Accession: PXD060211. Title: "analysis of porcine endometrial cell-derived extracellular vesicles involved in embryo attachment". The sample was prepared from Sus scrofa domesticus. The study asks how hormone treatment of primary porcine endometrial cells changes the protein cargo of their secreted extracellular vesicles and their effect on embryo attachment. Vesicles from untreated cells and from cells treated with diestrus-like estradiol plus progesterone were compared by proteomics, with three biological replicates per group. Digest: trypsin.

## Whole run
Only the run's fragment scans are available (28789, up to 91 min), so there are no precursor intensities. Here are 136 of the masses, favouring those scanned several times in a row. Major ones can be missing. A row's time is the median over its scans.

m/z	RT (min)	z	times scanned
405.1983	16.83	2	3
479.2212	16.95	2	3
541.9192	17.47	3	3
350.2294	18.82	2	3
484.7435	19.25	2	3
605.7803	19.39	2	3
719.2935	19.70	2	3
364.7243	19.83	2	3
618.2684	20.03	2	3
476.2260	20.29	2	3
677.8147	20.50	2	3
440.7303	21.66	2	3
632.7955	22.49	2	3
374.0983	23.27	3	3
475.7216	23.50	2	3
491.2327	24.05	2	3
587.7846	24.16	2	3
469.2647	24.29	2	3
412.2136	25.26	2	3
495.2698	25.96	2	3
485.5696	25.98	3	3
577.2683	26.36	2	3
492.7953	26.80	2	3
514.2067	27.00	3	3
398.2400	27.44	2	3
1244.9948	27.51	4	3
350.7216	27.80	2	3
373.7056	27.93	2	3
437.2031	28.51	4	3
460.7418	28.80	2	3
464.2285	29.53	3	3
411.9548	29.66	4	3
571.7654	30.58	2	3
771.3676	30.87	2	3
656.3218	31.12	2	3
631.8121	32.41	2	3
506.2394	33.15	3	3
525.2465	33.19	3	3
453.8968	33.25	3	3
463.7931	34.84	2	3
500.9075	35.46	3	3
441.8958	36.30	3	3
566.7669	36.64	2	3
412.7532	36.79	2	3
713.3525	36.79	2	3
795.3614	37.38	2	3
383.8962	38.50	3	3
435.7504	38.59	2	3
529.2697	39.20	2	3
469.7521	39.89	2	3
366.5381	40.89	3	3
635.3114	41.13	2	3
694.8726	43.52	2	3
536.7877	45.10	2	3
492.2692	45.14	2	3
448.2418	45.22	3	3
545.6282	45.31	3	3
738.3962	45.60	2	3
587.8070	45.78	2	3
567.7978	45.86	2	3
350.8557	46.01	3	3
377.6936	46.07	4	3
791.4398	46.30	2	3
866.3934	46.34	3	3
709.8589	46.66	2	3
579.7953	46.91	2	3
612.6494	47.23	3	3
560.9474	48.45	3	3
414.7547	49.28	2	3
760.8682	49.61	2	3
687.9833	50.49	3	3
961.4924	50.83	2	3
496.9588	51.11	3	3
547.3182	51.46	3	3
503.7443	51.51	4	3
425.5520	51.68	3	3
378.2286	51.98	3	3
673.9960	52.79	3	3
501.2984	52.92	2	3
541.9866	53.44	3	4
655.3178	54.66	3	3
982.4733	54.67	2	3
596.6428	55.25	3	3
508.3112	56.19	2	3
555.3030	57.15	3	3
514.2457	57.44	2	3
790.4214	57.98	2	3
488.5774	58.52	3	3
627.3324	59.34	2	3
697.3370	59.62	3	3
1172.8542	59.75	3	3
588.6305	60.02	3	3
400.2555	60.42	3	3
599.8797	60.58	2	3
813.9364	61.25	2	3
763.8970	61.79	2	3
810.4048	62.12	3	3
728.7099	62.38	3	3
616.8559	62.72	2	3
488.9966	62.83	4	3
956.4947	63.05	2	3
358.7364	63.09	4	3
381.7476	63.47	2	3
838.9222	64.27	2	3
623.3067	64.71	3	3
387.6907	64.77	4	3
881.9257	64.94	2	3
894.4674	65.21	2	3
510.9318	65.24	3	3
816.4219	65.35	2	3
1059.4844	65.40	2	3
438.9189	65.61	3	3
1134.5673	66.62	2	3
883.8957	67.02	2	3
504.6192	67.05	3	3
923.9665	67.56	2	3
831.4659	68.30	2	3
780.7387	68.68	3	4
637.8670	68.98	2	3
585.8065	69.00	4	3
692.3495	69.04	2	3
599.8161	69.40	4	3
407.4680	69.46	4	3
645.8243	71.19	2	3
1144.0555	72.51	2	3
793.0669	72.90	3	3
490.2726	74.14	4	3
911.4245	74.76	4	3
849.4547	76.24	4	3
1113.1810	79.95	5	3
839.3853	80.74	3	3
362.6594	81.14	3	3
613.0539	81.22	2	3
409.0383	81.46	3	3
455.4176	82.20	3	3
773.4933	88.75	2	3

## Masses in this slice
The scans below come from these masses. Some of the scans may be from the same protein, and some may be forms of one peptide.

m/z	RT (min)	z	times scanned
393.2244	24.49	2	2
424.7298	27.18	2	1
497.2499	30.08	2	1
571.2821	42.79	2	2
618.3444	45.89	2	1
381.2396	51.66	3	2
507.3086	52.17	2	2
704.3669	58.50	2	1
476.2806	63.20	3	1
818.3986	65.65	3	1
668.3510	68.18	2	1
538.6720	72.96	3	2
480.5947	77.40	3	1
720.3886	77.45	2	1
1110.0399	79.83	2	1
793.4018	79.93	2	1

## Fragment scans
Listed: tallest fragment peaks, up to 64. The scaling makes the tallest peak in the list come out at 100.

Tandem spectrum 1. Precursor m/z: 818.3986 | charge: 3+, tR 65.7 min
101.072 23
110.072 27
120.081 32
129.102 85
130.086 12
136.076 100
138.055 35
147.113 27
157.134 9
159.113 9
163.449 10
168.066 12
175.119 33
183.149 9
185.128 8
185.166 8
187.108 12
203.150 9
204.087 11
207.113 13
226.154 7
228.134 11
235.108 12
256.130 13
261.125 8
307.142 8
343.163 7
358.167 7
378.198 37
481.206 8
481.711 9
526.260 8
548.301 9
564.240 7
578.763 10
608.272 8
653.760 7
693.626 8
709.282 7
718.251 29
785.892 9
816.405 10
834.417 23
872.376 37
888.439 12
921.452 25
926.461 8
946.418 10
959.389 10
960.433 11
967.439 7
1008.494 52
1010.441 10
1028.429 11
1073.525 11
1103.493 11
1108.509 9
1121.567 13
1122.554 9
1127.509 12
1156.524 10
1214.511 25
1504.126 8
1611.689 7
Leading candidate: YEHDDIVSSVSVLSSGTQAVSGSK via the M+1 peak
How sure: 90%
Source protein: Methylosome protein WDR77 (A0A480YSR3)
Peak identities:
147.113  y1
378.198  y4
548.301  y6
834.417  y9
921.452  y10
1008.494  y11
1121.567  y12
872.376  b7
129.102  y1-H2O
130.086  y1-NH3
816.405  y9-H2O
1028.429  b9-H2O
1127.509  b10-H2O
1214.511  b11-H2O
358.167  internal GTQA
101.072  Imm-Q
110.072  Imm-H
136.076  Imm-Y

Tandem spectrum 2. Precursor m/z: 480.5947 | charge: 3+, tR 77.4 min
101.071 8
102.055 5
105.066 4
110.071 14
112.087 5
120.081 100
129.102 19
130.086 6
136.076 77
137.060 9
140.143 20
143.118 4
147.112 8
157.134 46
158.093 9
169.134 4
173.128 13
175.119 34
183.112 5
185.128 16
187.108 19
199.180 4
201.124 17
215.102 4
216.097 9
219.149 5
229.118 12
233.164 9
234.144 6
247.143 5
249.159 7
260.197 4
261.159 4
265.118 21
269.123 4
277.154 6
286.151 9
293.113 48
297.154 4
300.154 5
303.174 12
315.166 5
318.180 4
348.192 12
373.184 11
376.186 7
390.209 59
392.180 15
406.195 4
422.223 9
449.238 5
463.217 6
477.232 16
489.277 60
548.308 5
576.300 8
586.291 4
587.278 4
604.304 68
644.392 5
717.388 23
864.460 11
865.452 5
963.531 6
Leading candidate: ALYEVFLDVSQR
How sure: 90%
Source protein: Deoxyribonuclease-1-like 1 (DNASE1L1, Q2QDF0)
Peak identities:
175.119  y1
303.174  y2
390.209  y3
489.277  y4
604.304  y5
717.388  y6
864.460  y7
963.531  y8
185.128  b2
348.192  b3
477.232  b4
576.300  b5
158.093  y1-NH3
286.151  y2-NH3
373.184  y3-NH3
586.291  y5-H2O
587.278  y5-NH3
157.134  a2
449.238  a4
548.308  a5
187.108  internal VS
201.124  internal EV-CO
215.102  internal DV
216.097  internal SQ
219.149  internal VF-CO
229.118  internal EV
233.164  internal FL-CO
247.143  internal VF
249.159  internal LY-CO
261.159  internal FL
265.118  internal YE-CO
277.154  internal LY
293.113  internal YE
297.154  internal VSQ-H2O
315.166  internal VSQ
376.186  internal EVF
392.180  internal YEV
406.195  internal LYE
101.071  Imm-Q
102.055  Imm-E
112.087  Imm-R-NH3
120.081  Imm-F
136.076  Imm-Y

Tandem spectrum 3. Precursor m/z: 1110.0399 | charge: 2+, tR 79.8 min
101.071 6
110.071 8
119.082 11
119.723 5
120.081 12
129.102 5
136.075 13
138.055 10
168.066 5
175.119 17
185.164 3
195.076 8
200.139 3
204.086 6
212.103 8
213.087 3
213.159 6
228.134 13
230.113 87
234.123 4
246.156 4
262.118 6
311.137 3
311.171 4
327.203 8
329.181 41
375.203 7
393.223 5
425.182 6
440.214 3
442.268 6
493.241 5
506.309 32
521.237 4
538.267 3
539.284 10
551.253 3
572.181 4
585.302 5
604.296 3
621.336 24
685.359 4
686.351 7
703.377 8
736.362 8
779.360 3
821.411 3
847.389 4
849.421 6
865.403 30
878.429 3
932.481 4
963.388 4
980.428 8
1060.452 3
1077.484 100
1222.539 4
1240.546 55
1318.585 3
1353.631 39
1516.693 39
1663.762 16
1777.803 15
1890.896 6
Leading candidate: TQVLNFYLYPDEDDLFAR
How sure: 99%
Source protein: Deoxyribonuclease-1-like 1 (DNASE1L1, Q2QDF0)
Peak identities:
175.119  y1
246.156  y2
393.223  y3
506.309  y4
621.336  y5
736.362  y6
865.403  y7
980.428  y8
1077.484  y9
1240.546  y10
1353.631  y11
1516.693  y12
1663.762  y13
1777.803  y14
1890.896  y15
230.113  b2
329.181  b3
442.268  b4
703.377  b6
847.389  y7-H2O
1060.452  y9-NH3
1222.539  y10-H2O
212.103  b2-H2O
213.087  b2-NH3
311.171  b3-H2O
539.284  b5-NH3
686.351  b6-NH3
849.421  b7-NH3
185.164  internal VL-CO
200.139  internal QV-CO
213.159  internal VL
228.134  internal QV
234.123  internal NF-CO
262.118  internal NF
311.137  internal FY
327.203  internal VLN
375.203  internal LNF
425.182  internal NFY
440.214  internal YLY
538.267  internal LNFY
572.181  internal PDEDD
101.071  Imm-Q
120.081  Imm-F
136.075  Imm-Y

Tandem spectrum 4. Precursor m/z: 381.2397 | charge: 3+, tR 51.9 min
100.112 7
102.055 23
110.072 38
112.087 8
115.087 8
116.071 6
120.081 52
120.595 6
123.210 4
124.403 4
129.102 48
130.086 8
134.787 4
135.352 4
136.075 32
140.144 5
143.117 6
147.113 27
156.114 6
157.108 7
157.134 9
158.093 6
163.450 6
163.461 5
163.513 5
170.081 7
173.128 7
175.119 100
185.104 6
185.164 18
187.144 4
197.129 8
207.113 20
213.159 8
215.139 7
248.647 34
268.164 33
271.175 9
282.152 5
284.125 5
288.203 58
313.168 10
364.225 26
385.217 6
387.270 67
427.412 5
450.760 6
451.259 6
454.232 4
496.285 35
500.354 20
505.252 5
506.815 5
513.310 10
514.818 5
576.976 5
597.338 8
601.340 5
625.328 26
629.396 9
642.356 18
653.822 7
Leading candidate: KRLDELVLR
How sure: 99%
Source protein: Deoxyribonuclease-1-like 1 (DNASE1L1, Q2QDF0)
Peak identities:
175.119  y1
288.203  y2
387.270  y3
500.354  y4
629.396  y5
513.310  b4
642.356  b5
157.108  y1-H2O
158.093  y1-NH3
271.175  y2-NH3
496.285  b4-NH3
248.647  b4-NH3++
625.328  b5-NH3
313.168  b5-NH3++
185.164  internal LV-CO
213.159  internal LV
385.217  internal RLD
102.055  Imm-E
112.087  Imm-R-NH3

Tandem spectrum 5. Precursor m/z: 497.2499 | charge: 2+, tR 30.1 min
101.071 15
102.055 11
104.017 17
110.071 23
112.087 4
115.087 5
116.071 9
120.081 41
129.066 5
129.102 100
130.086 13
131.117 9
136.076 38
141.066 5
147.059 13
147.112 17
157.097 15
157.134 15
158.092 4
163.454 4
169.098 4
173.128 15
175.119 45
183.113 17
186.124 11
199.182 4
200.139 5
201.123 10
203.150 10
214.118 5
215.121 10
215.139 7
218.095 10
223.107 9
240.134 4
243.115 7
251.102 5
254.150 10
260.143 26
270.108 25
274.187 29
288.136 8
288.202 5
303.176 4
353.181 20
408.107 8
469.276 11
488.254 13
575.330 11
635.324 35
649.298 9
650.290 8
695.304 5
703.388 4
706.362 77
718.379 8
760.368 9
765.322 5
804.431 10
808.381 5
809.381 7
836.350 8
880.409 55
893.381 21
Leading candidate: IC[+71.0371]AFNAQR
How sure: 90%
Source protein: Deoxyribonuclease-1-like 1 (DNASE1L1, Q2QDF0)
Peak identities:
175.119  y1
303.176  y2
488.254  y4
635.324  y5
706.362  y6
880.409  y7
288.136  b2
158.092  y1-NH3
260.143  a2
101.071  Imm-Q
112.087  Imm-R-NH3
120.081  Imm-F

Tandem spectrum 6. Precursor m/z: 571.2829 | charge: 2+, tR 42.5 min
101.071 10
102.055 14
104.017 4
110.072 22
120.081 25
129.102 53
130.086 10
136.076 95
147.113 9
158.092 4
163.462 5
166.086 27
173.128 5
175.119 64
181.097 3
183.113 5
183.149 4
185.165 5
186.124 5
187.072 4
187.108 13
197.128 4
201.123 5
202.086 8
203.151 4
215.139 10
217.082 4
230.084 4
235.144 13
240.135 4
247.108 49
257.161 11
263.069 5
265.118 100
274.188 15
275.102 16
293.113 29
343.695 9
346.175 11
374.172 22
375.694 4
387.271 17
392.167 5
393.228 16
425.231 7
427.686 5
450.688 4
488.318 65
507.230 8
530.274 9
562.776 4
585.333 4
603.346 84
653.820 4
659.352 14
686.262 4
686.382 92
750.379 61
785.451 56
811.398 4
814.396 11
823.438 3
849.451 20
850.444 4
Leading candidate: EYVM[+15.9949]DTLVR
How sure: 99%
Source protein: Deoxyribonuclease-1-like 1 (DNASE1L1, Q2QDF0)
Peak identities:
175.119  y1
274.188  y2
387.271  y3
488.318  y4
603.346  y5
750.379  y6
375.694  y6++
849.451  y7
425.231  y7++
293.113  b2
158.092  y1-NH3
257.161  y2-NH3
585.333  y5-H2O
686.382  y6-CH4SO
343.695  y6-CH4SO++
785.451  y7-CH4SO
393.228  y7-CH4SO++
275.102  b2-H2O
374.172  b3-H2O
102.055  a1
265.118  a2
197.128  internal TL-H2O
215.139  internal TL
217.082  internal DT
263.069  internal M[+15.9949]D
136.076  Imm-Y

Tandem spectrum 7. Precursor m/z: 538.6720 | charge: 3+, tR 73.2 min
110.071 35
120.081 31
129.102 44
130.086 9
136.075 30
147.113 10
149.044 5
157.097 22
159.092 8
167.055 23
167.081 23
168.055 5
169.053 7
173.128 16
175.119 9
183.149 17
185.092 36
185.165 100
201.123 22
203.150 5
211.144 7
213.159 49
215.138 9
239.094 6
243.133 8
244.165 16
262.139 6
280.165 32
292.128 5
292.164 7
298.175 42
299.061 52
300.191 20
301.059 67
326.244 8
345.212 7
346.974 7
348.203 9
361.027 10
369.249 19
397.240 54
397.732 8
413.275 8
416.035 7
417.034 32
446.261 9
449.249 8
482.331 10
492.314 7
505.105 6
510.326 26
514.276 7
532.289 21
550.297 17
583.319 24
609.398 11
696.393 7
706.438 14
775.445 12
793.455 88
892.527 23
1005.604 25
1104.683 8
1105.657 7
Leading candidate: VLPSLVLVPLHTTPK
How sure: 99%
Source protein: Deoxyribonuclease-1-like 1 (DNASE1L1, Q2QDF0)
Peak identities:
147.113  y1
244.165  y2
345.212  y3
446.261  y4
583.319  y5
292.164  y5++
696.393  y6
793.455  y7
892.527  y8
1005.604  y9
1104.683  y10
213.159  b2
397.240  b4
510.326  b5
609.398  b6
129.102  y1-H2O
130.086  y1-NH3
775.445  y7-H2O
492.314  b5-H2O
185.165  a2
369.249  a4
482.331  a5
157.097  internal PS-CO
167.081  internal PS-H2O
173.128  internal SL-CO
183.149  internal LP-CO
185.092  internal PS
201.123  internal SL
211.144  internal LP
280.165  internal LPS-H2O
298.175  internal LPS
300.191  internal SLV
326.244  internal LVL
348.203  internal PLH
413.275  internal SLVL
449.249  internal PLHT
550.297  internal PLHTT
110.071  Imm-H

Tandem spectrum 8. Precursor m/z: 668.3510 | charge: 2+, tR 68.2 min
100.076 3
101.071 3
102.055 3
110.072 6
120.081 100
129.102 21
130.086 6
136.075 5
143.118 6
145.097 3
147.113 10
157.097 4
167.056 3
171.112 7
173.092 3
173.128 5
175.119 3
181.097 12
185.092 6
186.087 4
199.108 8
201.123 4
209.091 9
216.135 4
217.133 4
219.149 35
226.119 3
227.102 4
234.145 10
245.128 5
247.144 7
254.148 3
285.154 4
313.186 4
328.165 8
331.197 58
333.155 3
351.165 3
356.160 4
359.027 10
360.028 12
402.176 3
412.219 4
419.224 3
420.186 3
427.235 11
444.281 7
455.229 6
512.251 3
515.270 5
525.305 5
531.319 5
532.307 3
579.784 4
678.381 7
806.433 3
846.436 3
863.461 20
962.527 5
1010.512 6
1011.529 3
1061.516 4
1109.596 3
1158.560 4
Leading candidate: EPFVGQFSLPSK
How sure: 99%
Source protein: Deoxyribonuclease-1-like 1 (DNASE1L1, Q2QDF0)
Peak identities:
147.113  y1
234.145  y2
331.197  y3
444.281  y4
678.381  y6
806.433  y7
863.461  y8
962.527  y9
1109.596  y10
227.102  b2
129.102  y1-H2O
130.086  y1-NH3
216.135  y2-H2O
313.186  y3-H2O
846.436  y8-NH3
209.091  b2-H2O
356.160  b3-H2O
455.229  b4-H2O
512.251  b5-H2O
102.055  a1
199.108  a2
157.097  internal VG
173.128  internal SL-CO
185.092  internal PS
186.087  internal GQ
201.123  internal SL
217.133  internal PF-CO
219.149  internal FV-CO
245.128  internal PF
247.144  internal FV
285.154  internal VGQ
333.155  internal GQF
420.186  internal GQFS
101.071  Imm-Q
120.081  Imm-F

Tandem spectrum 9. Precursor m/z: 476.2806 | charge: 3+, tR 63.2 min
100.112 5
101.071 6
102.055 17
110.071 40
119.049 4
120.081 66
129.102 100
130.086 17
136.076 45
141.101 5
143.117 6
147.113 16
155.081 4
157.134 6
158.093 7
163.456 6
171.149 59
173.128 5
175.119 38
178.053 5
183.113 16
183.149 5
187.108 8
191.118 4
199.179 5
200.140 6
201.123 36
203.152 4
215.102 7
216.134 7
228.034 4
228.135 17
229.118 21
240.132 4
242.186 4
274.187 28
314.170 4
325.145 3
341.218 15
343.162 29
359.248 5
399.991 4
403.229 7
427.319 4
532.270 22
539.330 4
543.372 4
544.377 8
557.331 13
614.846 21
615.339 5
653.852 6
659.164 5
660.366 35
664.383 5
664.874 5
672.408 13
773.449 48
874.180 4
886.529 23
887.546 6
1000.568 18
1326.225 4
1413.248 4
Leading candidate: VVDLNLLKEEVR
How sure: 99%
Source protein: Platelet-derived growth factor C (PDGFC, A0A4X1U692)
Peak identities:
175.119  y1
274.187  y2
403.229  y3
532.270  y4
660.366  y5
773.449  y6
886.529  y7
1000.568  y8
557.331  y9++
614.846  y10++
664.383  y11++
314.170  b3
158.093  y1-NH3
171.149  a2
341.218  internal LNL
343.162  internal DLN
102.055  Imm-E

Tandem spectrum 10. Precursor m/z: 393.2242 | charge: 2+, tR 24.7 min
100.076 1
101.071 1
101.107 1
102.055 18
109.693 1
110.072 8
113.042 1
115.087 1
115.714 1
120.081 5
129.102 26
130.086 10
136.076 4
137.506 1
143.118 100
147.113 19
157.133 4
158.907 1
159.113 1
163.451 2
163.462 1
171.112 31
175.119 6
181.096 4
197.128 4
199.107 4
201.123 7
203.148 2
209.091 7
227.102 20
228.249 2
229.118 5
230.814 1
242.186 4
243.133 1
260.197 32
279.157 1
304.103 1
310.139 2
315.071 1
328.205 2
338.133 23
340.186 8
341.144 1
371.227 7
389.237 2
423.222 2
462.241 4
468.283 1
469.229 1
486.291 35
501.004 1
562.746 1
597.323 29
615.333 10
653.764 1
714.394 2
Leading candidate: AVEPELK
How sure: 99%
Source protein: Deoxyribonuclease-1-like 1 (DNASE1L1, Q2QDF0)
Peak identities:
147.113  y1
260.197  y2
389.237  y3
486.291  y4
615.333  y5
171.112  b2
129.102  y1-H2O
130.086  y1-NH3
242.186  y2-H2O
371.227  y3-H2O
468.283  y4-H2O
597.323  y5-H2O
143.118  a2
199.107  internal EP-CO
201.123  internal VE-CO
209.091  internal EP-H2O
227.102  internal EP
229.118  internal VE
243.133  internal EL
340.186  internal PEL
469.229  internal EPEL
101.107  Imm-K
102.055  Imm-E

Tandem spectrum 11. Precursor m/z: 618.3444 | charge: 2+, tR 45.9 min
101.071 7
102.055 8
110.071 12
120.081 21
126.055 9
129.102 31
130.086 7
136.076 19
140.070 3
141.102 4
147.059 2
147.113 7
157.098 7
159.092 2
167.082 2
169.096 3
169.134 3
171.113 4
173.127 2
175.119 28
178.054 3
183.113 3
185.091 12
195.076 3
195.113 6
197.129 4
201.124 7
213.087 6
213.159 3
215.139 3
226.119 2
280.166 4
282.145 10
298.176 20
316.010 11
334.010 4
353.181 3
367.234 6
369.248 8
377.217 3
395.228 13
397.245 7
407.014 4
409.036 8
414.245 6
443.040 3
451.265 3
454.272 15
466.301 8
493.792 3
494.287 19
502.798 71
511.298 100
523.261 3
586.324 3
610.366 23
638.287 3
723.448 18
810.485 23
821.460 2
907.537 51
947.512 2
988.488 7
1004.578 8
Leading candidate: ETPPSLVPPAAR via the M+1 peak
How sure: 99%
Source protein: Methylosome protein WDR77 (A0A480YSR3)
Peak identities:
175.119  y1
414.245  y4
511.298  y5
610.366  y6
723.448  y7
810.485  y8
907.537  y9
454.272  y9++
1004.578  y10
502.798  y10++
493.792  y10-H2O++
494.287  y10-NH3++
213.087  b2-H2O
102.055  a1
141.102  internal PA-CO
157.098  internal PS-CO
167.082  internal PS-H2O
169.096  internal PA
169.134  internal VP-CO
173.127  internal SL-CO
183.113  internal SL-H2O
185.091  internal PS
195.113  internal PP
197.129  internal VP
201.124  internal SL
213.159  internal LV
280.166  internal PSL-H2O
282.145  internal PPS
298.176  internal PSL
395.228  internal PPSL
397.245  internal PSLV

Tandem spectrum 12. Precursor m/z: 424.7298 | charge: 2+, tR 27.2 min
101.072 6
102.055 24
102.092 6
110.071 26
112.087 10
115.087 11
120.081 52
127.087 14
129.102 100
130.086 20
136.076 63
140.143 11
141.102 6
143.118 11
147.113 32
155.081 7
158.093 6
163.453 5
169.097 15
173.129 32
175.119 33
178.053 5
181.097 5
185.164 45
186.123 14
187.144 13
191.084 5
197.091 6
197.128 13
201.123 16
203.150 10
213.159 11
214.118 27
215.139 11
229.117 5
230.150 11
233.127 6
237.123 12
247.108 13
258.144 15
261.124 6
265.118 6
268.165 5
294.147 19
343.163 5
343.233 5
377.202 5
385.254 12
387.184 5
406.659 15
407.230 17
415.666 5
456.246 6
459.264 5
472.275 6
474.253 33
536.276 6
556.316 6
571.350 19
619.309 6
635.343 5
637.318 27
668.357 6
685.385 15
Leading candidate: VNVELM[+15.9949]K
How sure: 90%
Source protein: Tripeptidyl-peptidase 1 (TPP1, A0A4X1SI30)
Peak identities:
147.113  y1
294.147  y2
407.230  y3
536.276  y4
635.343  y5
214.118  b2
129.102  y1-H2O
130.086  y1-NH3
230.150  y2-CH4SO
343.233  y3-CH4SO
472.275  y4-CH4SO
685.385  y6-CH4SO
197.091  b2-NH3
186.123  a2
102.055  Imm-E

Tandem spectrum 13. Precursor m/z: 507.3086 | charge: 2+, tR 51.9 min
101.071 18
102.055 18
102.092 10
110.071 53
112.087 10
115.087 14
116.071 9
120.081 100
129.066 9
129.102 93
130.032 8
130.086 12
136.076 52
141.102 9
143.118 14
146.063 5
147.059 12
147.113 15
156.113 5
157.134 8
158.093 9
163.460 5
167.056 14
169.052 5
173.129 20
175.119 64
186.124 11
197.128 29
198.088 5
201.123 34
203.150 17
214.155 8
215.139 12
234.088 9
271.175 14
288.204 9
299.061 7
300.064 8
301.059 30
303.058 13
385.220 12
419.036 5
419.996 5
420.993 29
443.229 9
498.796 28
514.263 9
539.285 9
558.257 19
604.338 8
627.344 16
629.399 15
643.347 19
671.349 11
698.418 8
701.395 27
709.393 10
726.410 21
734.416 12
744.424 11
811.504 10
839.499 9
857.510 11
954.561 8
Against scan 4, the neutral mass is about 128.09 Da lighter. Shared peaks include that scan's y1, y2 and y5. Shifted by that mass: that scan's b4 to 385.220 (b3 here), b5 to 514.263 (b4 here).
Leading candidate: RLDELVLR
How sure: 99%
Source protein: Deoxyribonuclease-1-like 1 (DNASE1L1, Q2QDF0)
Peak identities:
175.119  y1
288.204  y2
629.399  y5
744.424  y6
857.510  y7
385.220  b3
514.263  b4
627.344  b5
726.410  b6
839.499  b7
158.093  y1-NH3
271.175  y2-NH3
709.393  b6-NH3
698.418  a6
811.504  a7
498.796  p-NH3++
102.055  Imm-E
112.087  Imm-R-NH3

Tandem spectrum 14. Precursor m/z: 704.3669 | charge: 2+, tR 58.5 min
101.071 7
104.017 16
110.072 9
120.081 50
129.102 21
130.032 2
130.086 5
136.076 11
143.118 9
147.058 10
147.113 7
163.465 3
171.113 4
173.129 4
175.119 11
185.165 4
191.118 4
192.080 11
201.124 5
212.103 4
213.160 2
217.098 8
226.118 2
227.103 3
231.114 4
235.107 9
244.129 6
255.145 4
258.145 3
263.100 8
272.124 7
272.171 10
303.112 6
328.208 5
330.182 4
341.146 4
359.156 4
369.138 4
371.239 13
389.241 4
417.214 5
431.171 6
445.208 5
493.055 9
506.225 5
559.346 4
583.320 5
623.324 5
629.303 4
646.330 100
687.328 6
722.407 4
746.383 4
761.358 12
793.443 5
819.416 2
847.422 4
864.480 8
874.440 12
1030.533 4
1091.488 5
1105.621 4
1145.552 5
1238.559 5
Leading candidate: C[+71.0371]QQLAAYGILEK
How sure: 90%
Source protein: COP9 signalosome complex subunit 4 (COPS4, A7Y521)
Peak identities:
147.113  y1
389.241  y3
559.346  y5
722.407  y6
793.443  y7
864.480  y8
1105.621  y10
303.112  b2
431.171  b3
129.102  y1-H2O
130.086  y1-NH3
258.145  y2-H2O
147.058  a1
101.071  Imm-Q
136.076  Imm-Y
Another precursor seems to contribute: FDDGVLDPNYPR, 2+, precursor 704.33. Ions: y1 175.119, b2 263.100, y2 272.171, y5 646.330, y6 761.358, y7 874.440, y9 1030.533, y10 1145.552

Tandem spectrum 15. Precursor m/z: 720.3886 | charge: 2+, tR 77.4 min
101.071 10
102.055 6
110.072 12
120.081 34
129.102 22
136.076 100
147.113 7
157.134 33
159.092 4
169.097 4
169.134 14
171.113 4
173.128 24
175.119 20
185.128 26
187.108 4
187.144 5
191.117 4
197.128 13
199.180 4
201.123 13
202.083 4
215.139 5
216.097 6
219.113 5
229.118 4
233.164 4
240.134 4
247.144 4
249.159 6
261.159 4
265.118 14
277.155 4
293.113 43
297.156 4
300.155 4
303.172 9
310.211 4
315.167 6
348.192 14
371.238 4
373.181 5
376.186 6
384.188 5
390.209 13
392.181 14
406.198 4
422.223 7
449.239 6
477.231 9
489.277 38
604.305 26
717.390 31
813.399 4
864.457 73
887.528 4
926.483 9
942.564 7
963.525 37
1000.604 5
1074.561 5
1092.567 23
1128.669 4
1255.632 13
Same neutral mass as scan 2, at another charge and at about the same time. Recurring here: scan 2's b4, y1, y3, y4, y5, y6, y7 and y8.
Leading candidate: ALYEVFLDVSQR
How sure: 90%
Source protein: Deoxyribonuclease-1-like 1 (DNASE1L1, Q2QDF0)
Peak identities:
175.119  y1
390.209  y3
489.277  y4
604.305  y5
717.390  y6
864.457  y7
963.525  y8
1092.567  y9
1255.632  y10
185.128  b2
348.192  b3
477.231  b4
373.181  y3-NH3
1074.561  y9-H2O
157.134  a2
449.239  a4
169.097  internal VS-H2O
187.108  internal VS
201.123  internal EV-CO
216.097  internal SQ
229.118  internal EV
233.164  internal FL-CO
247.144  internal VF
249.159  internal LY-CO
261.159  internal FL
265.118  internal YE-CO
277.155  internal LY
293.113  internal YE
297.156  internal VSQ-H2O
315.167  internal VSQ
376.186  internal EVF
392.181  internal YEV
406.198  internal LYE
101.071  Imm-Q
102.055  Imm-E
120.081  Imm-F
136.076  Imm-Y

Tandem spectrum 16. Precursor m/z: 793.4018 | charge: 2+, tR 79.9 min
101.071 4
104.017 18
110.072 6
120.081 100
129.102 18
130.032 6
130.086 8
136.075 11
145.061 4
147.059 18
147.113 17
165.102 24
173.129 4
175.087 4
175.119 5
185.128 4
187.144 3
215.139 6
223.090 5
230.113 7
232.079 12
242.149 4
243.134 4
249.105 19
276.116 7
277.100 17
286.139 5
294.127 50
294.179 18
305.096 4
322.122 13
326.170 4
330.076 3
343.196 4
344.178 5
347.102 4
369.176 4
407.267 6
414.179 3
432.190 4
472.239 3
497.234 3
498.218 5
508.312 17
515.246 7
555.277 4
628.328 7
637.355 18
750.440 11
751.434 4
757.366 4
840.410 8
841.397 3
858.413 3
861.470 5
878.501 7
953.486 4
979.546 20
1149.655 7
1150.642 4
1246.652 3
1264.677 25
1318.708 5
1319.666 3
Leading candidate: FC[+71.0371]N[+0.9840]GLTQIETLFK
How sure: 90%
Source protein: Creatine kinase B-type (CKB, Q29594)
Peak identities:
147.113  y1
294.179  y2
407.267  y3
508.312  y4
637.355  y5
750.440  y6
878.501  y7
979.546  y8
1149.655  y10
1264.677  y11
322.122  b2
129.102  y1-H2O
130.086  y1-NH3
861.470  y7-NH3
294.127  a2
187.144  internal LT-CO
215.139  internal LT
230.113  internal TQ
242.149  internal QI
243.134  internal IE
286.139  internal N[+0.9840]GL
343.196  internal LTQ
347.102  internal C[+71.0371]N[+0.9840]G
472.239  internal TQIE
101.071  Imm-Q
120.081  Imm-F

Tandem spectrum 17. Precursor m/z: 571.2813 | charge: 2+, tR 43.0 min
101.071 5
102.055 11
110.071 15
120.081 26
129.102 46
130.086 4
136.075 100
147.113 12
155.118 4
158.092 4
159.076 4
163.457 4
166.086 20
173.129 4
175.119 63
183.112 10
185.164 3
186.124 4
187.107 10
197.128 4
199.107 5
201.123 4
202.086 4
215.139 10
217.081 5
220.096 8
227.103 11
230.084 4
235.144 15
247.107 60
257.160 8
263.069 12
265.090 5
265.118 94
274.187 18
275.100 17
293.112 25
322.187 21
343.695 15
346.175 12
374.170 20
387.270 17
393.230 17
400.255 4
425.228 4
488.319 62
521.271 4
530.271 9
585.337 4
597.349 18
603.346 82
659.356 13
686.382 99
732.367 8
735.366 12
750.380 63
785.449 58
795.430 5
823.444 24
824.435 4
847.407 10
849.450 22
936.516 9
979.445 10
Same precursor as scan 6. Shared peaks include scan 6's y1, y2, y3, y4, y5, y6, y7 and y7++.
Leading candidate: EYVM[+15.9949]DTLVR
How sure: 99%
Source protein: Deoxyribonuclease-1-like 1 (DNASE1L1, Q2QDF0)
Peak identities:
175.119  y1
274.187  y2
387.270  y3
488.319  y4
603.346  y5
750.380  y6
849.450  y7
425.228  y7++
293.112  b2
158.092  y1-NH3
257.160  y2-NH3
585.337  y5-H2O
686.382  y6-CH4SO
732.367  y6-H2O
785.449  y7-CH4SO
393.230  y7-CH4SO++
275.100  b2-H2O
374.170  b3-H2O
102.055  a1
265.118  a2
197.128  internal TL-H2O
215.139  internal TL
217.081  internal DT
263.069  internal M[+15.9949]D
136.075  Imm-Y

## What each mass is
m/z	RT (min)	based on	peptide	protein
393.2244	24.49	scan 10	AVEPELK	DNASE1L1
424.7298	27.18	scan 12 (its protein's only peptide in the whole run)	VNVELM[+15.9949]K	TPP1 (rests on one peptide)
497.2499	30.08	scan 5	IC[+71.0371]AFNAQR	DNASE1L1
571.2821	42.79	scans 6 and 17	EYVM[+15.9949]DTLVR	DNASE1L1
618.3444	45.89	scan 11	ETPPSLVPPAAR via the M+1 peak	Methylosome protein WDR77 (A0A480YSR3)
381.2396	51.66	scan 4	KRLDELVLR	DNASE1L1
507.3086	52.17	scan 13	RLDELVLR	DNASE1L1
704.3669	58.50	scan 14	C[+71.0371]QQLAAYGILEK	COPS4
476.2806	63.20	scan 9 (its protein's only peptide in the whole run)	VVDLNLLKEEVR	PDGFC (rests on one peptide)
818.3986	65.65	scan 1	YEHDDIVSSVSVLSSGTQAVSGSK via the M+1 peak	Methylosome protein WDR77 (A0A480YSR3)
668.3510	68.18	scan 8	EPFVGQFSLPSK	DNASE1L1
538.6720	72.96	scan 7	VLPSLVLVPLHTTPK	DNASE1L1
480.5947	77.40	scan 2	ALYEVFLDVSQR	DNASE1L1
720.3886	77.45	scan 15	ALYEVFLDVSQR	DNASE1L1
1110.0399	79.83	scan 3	TQVLNFYLYPDEDDLFAR	DNASE1L1
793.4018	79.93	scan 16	FC[+71.0371]N[+0.9840]GLTQIETLFK	CKB

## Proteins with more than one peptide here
- Scans 1 and 11: 2 peptides of Methylosome protein WDR77 (A0A480YSR3). These scans cover residues 4-15 and 122-145 of its 342 residues.
- Scans 2, 3, 4, 5, 6, 7, 8, 10, 13, 15 and 17: 9 peptides of Deoxyribonuclease-1-like 1 (DNASE1L1, Q2QDF0). These scans cover residues 32-39, 48-56, 119-182 and 204-212 of its 315 residues.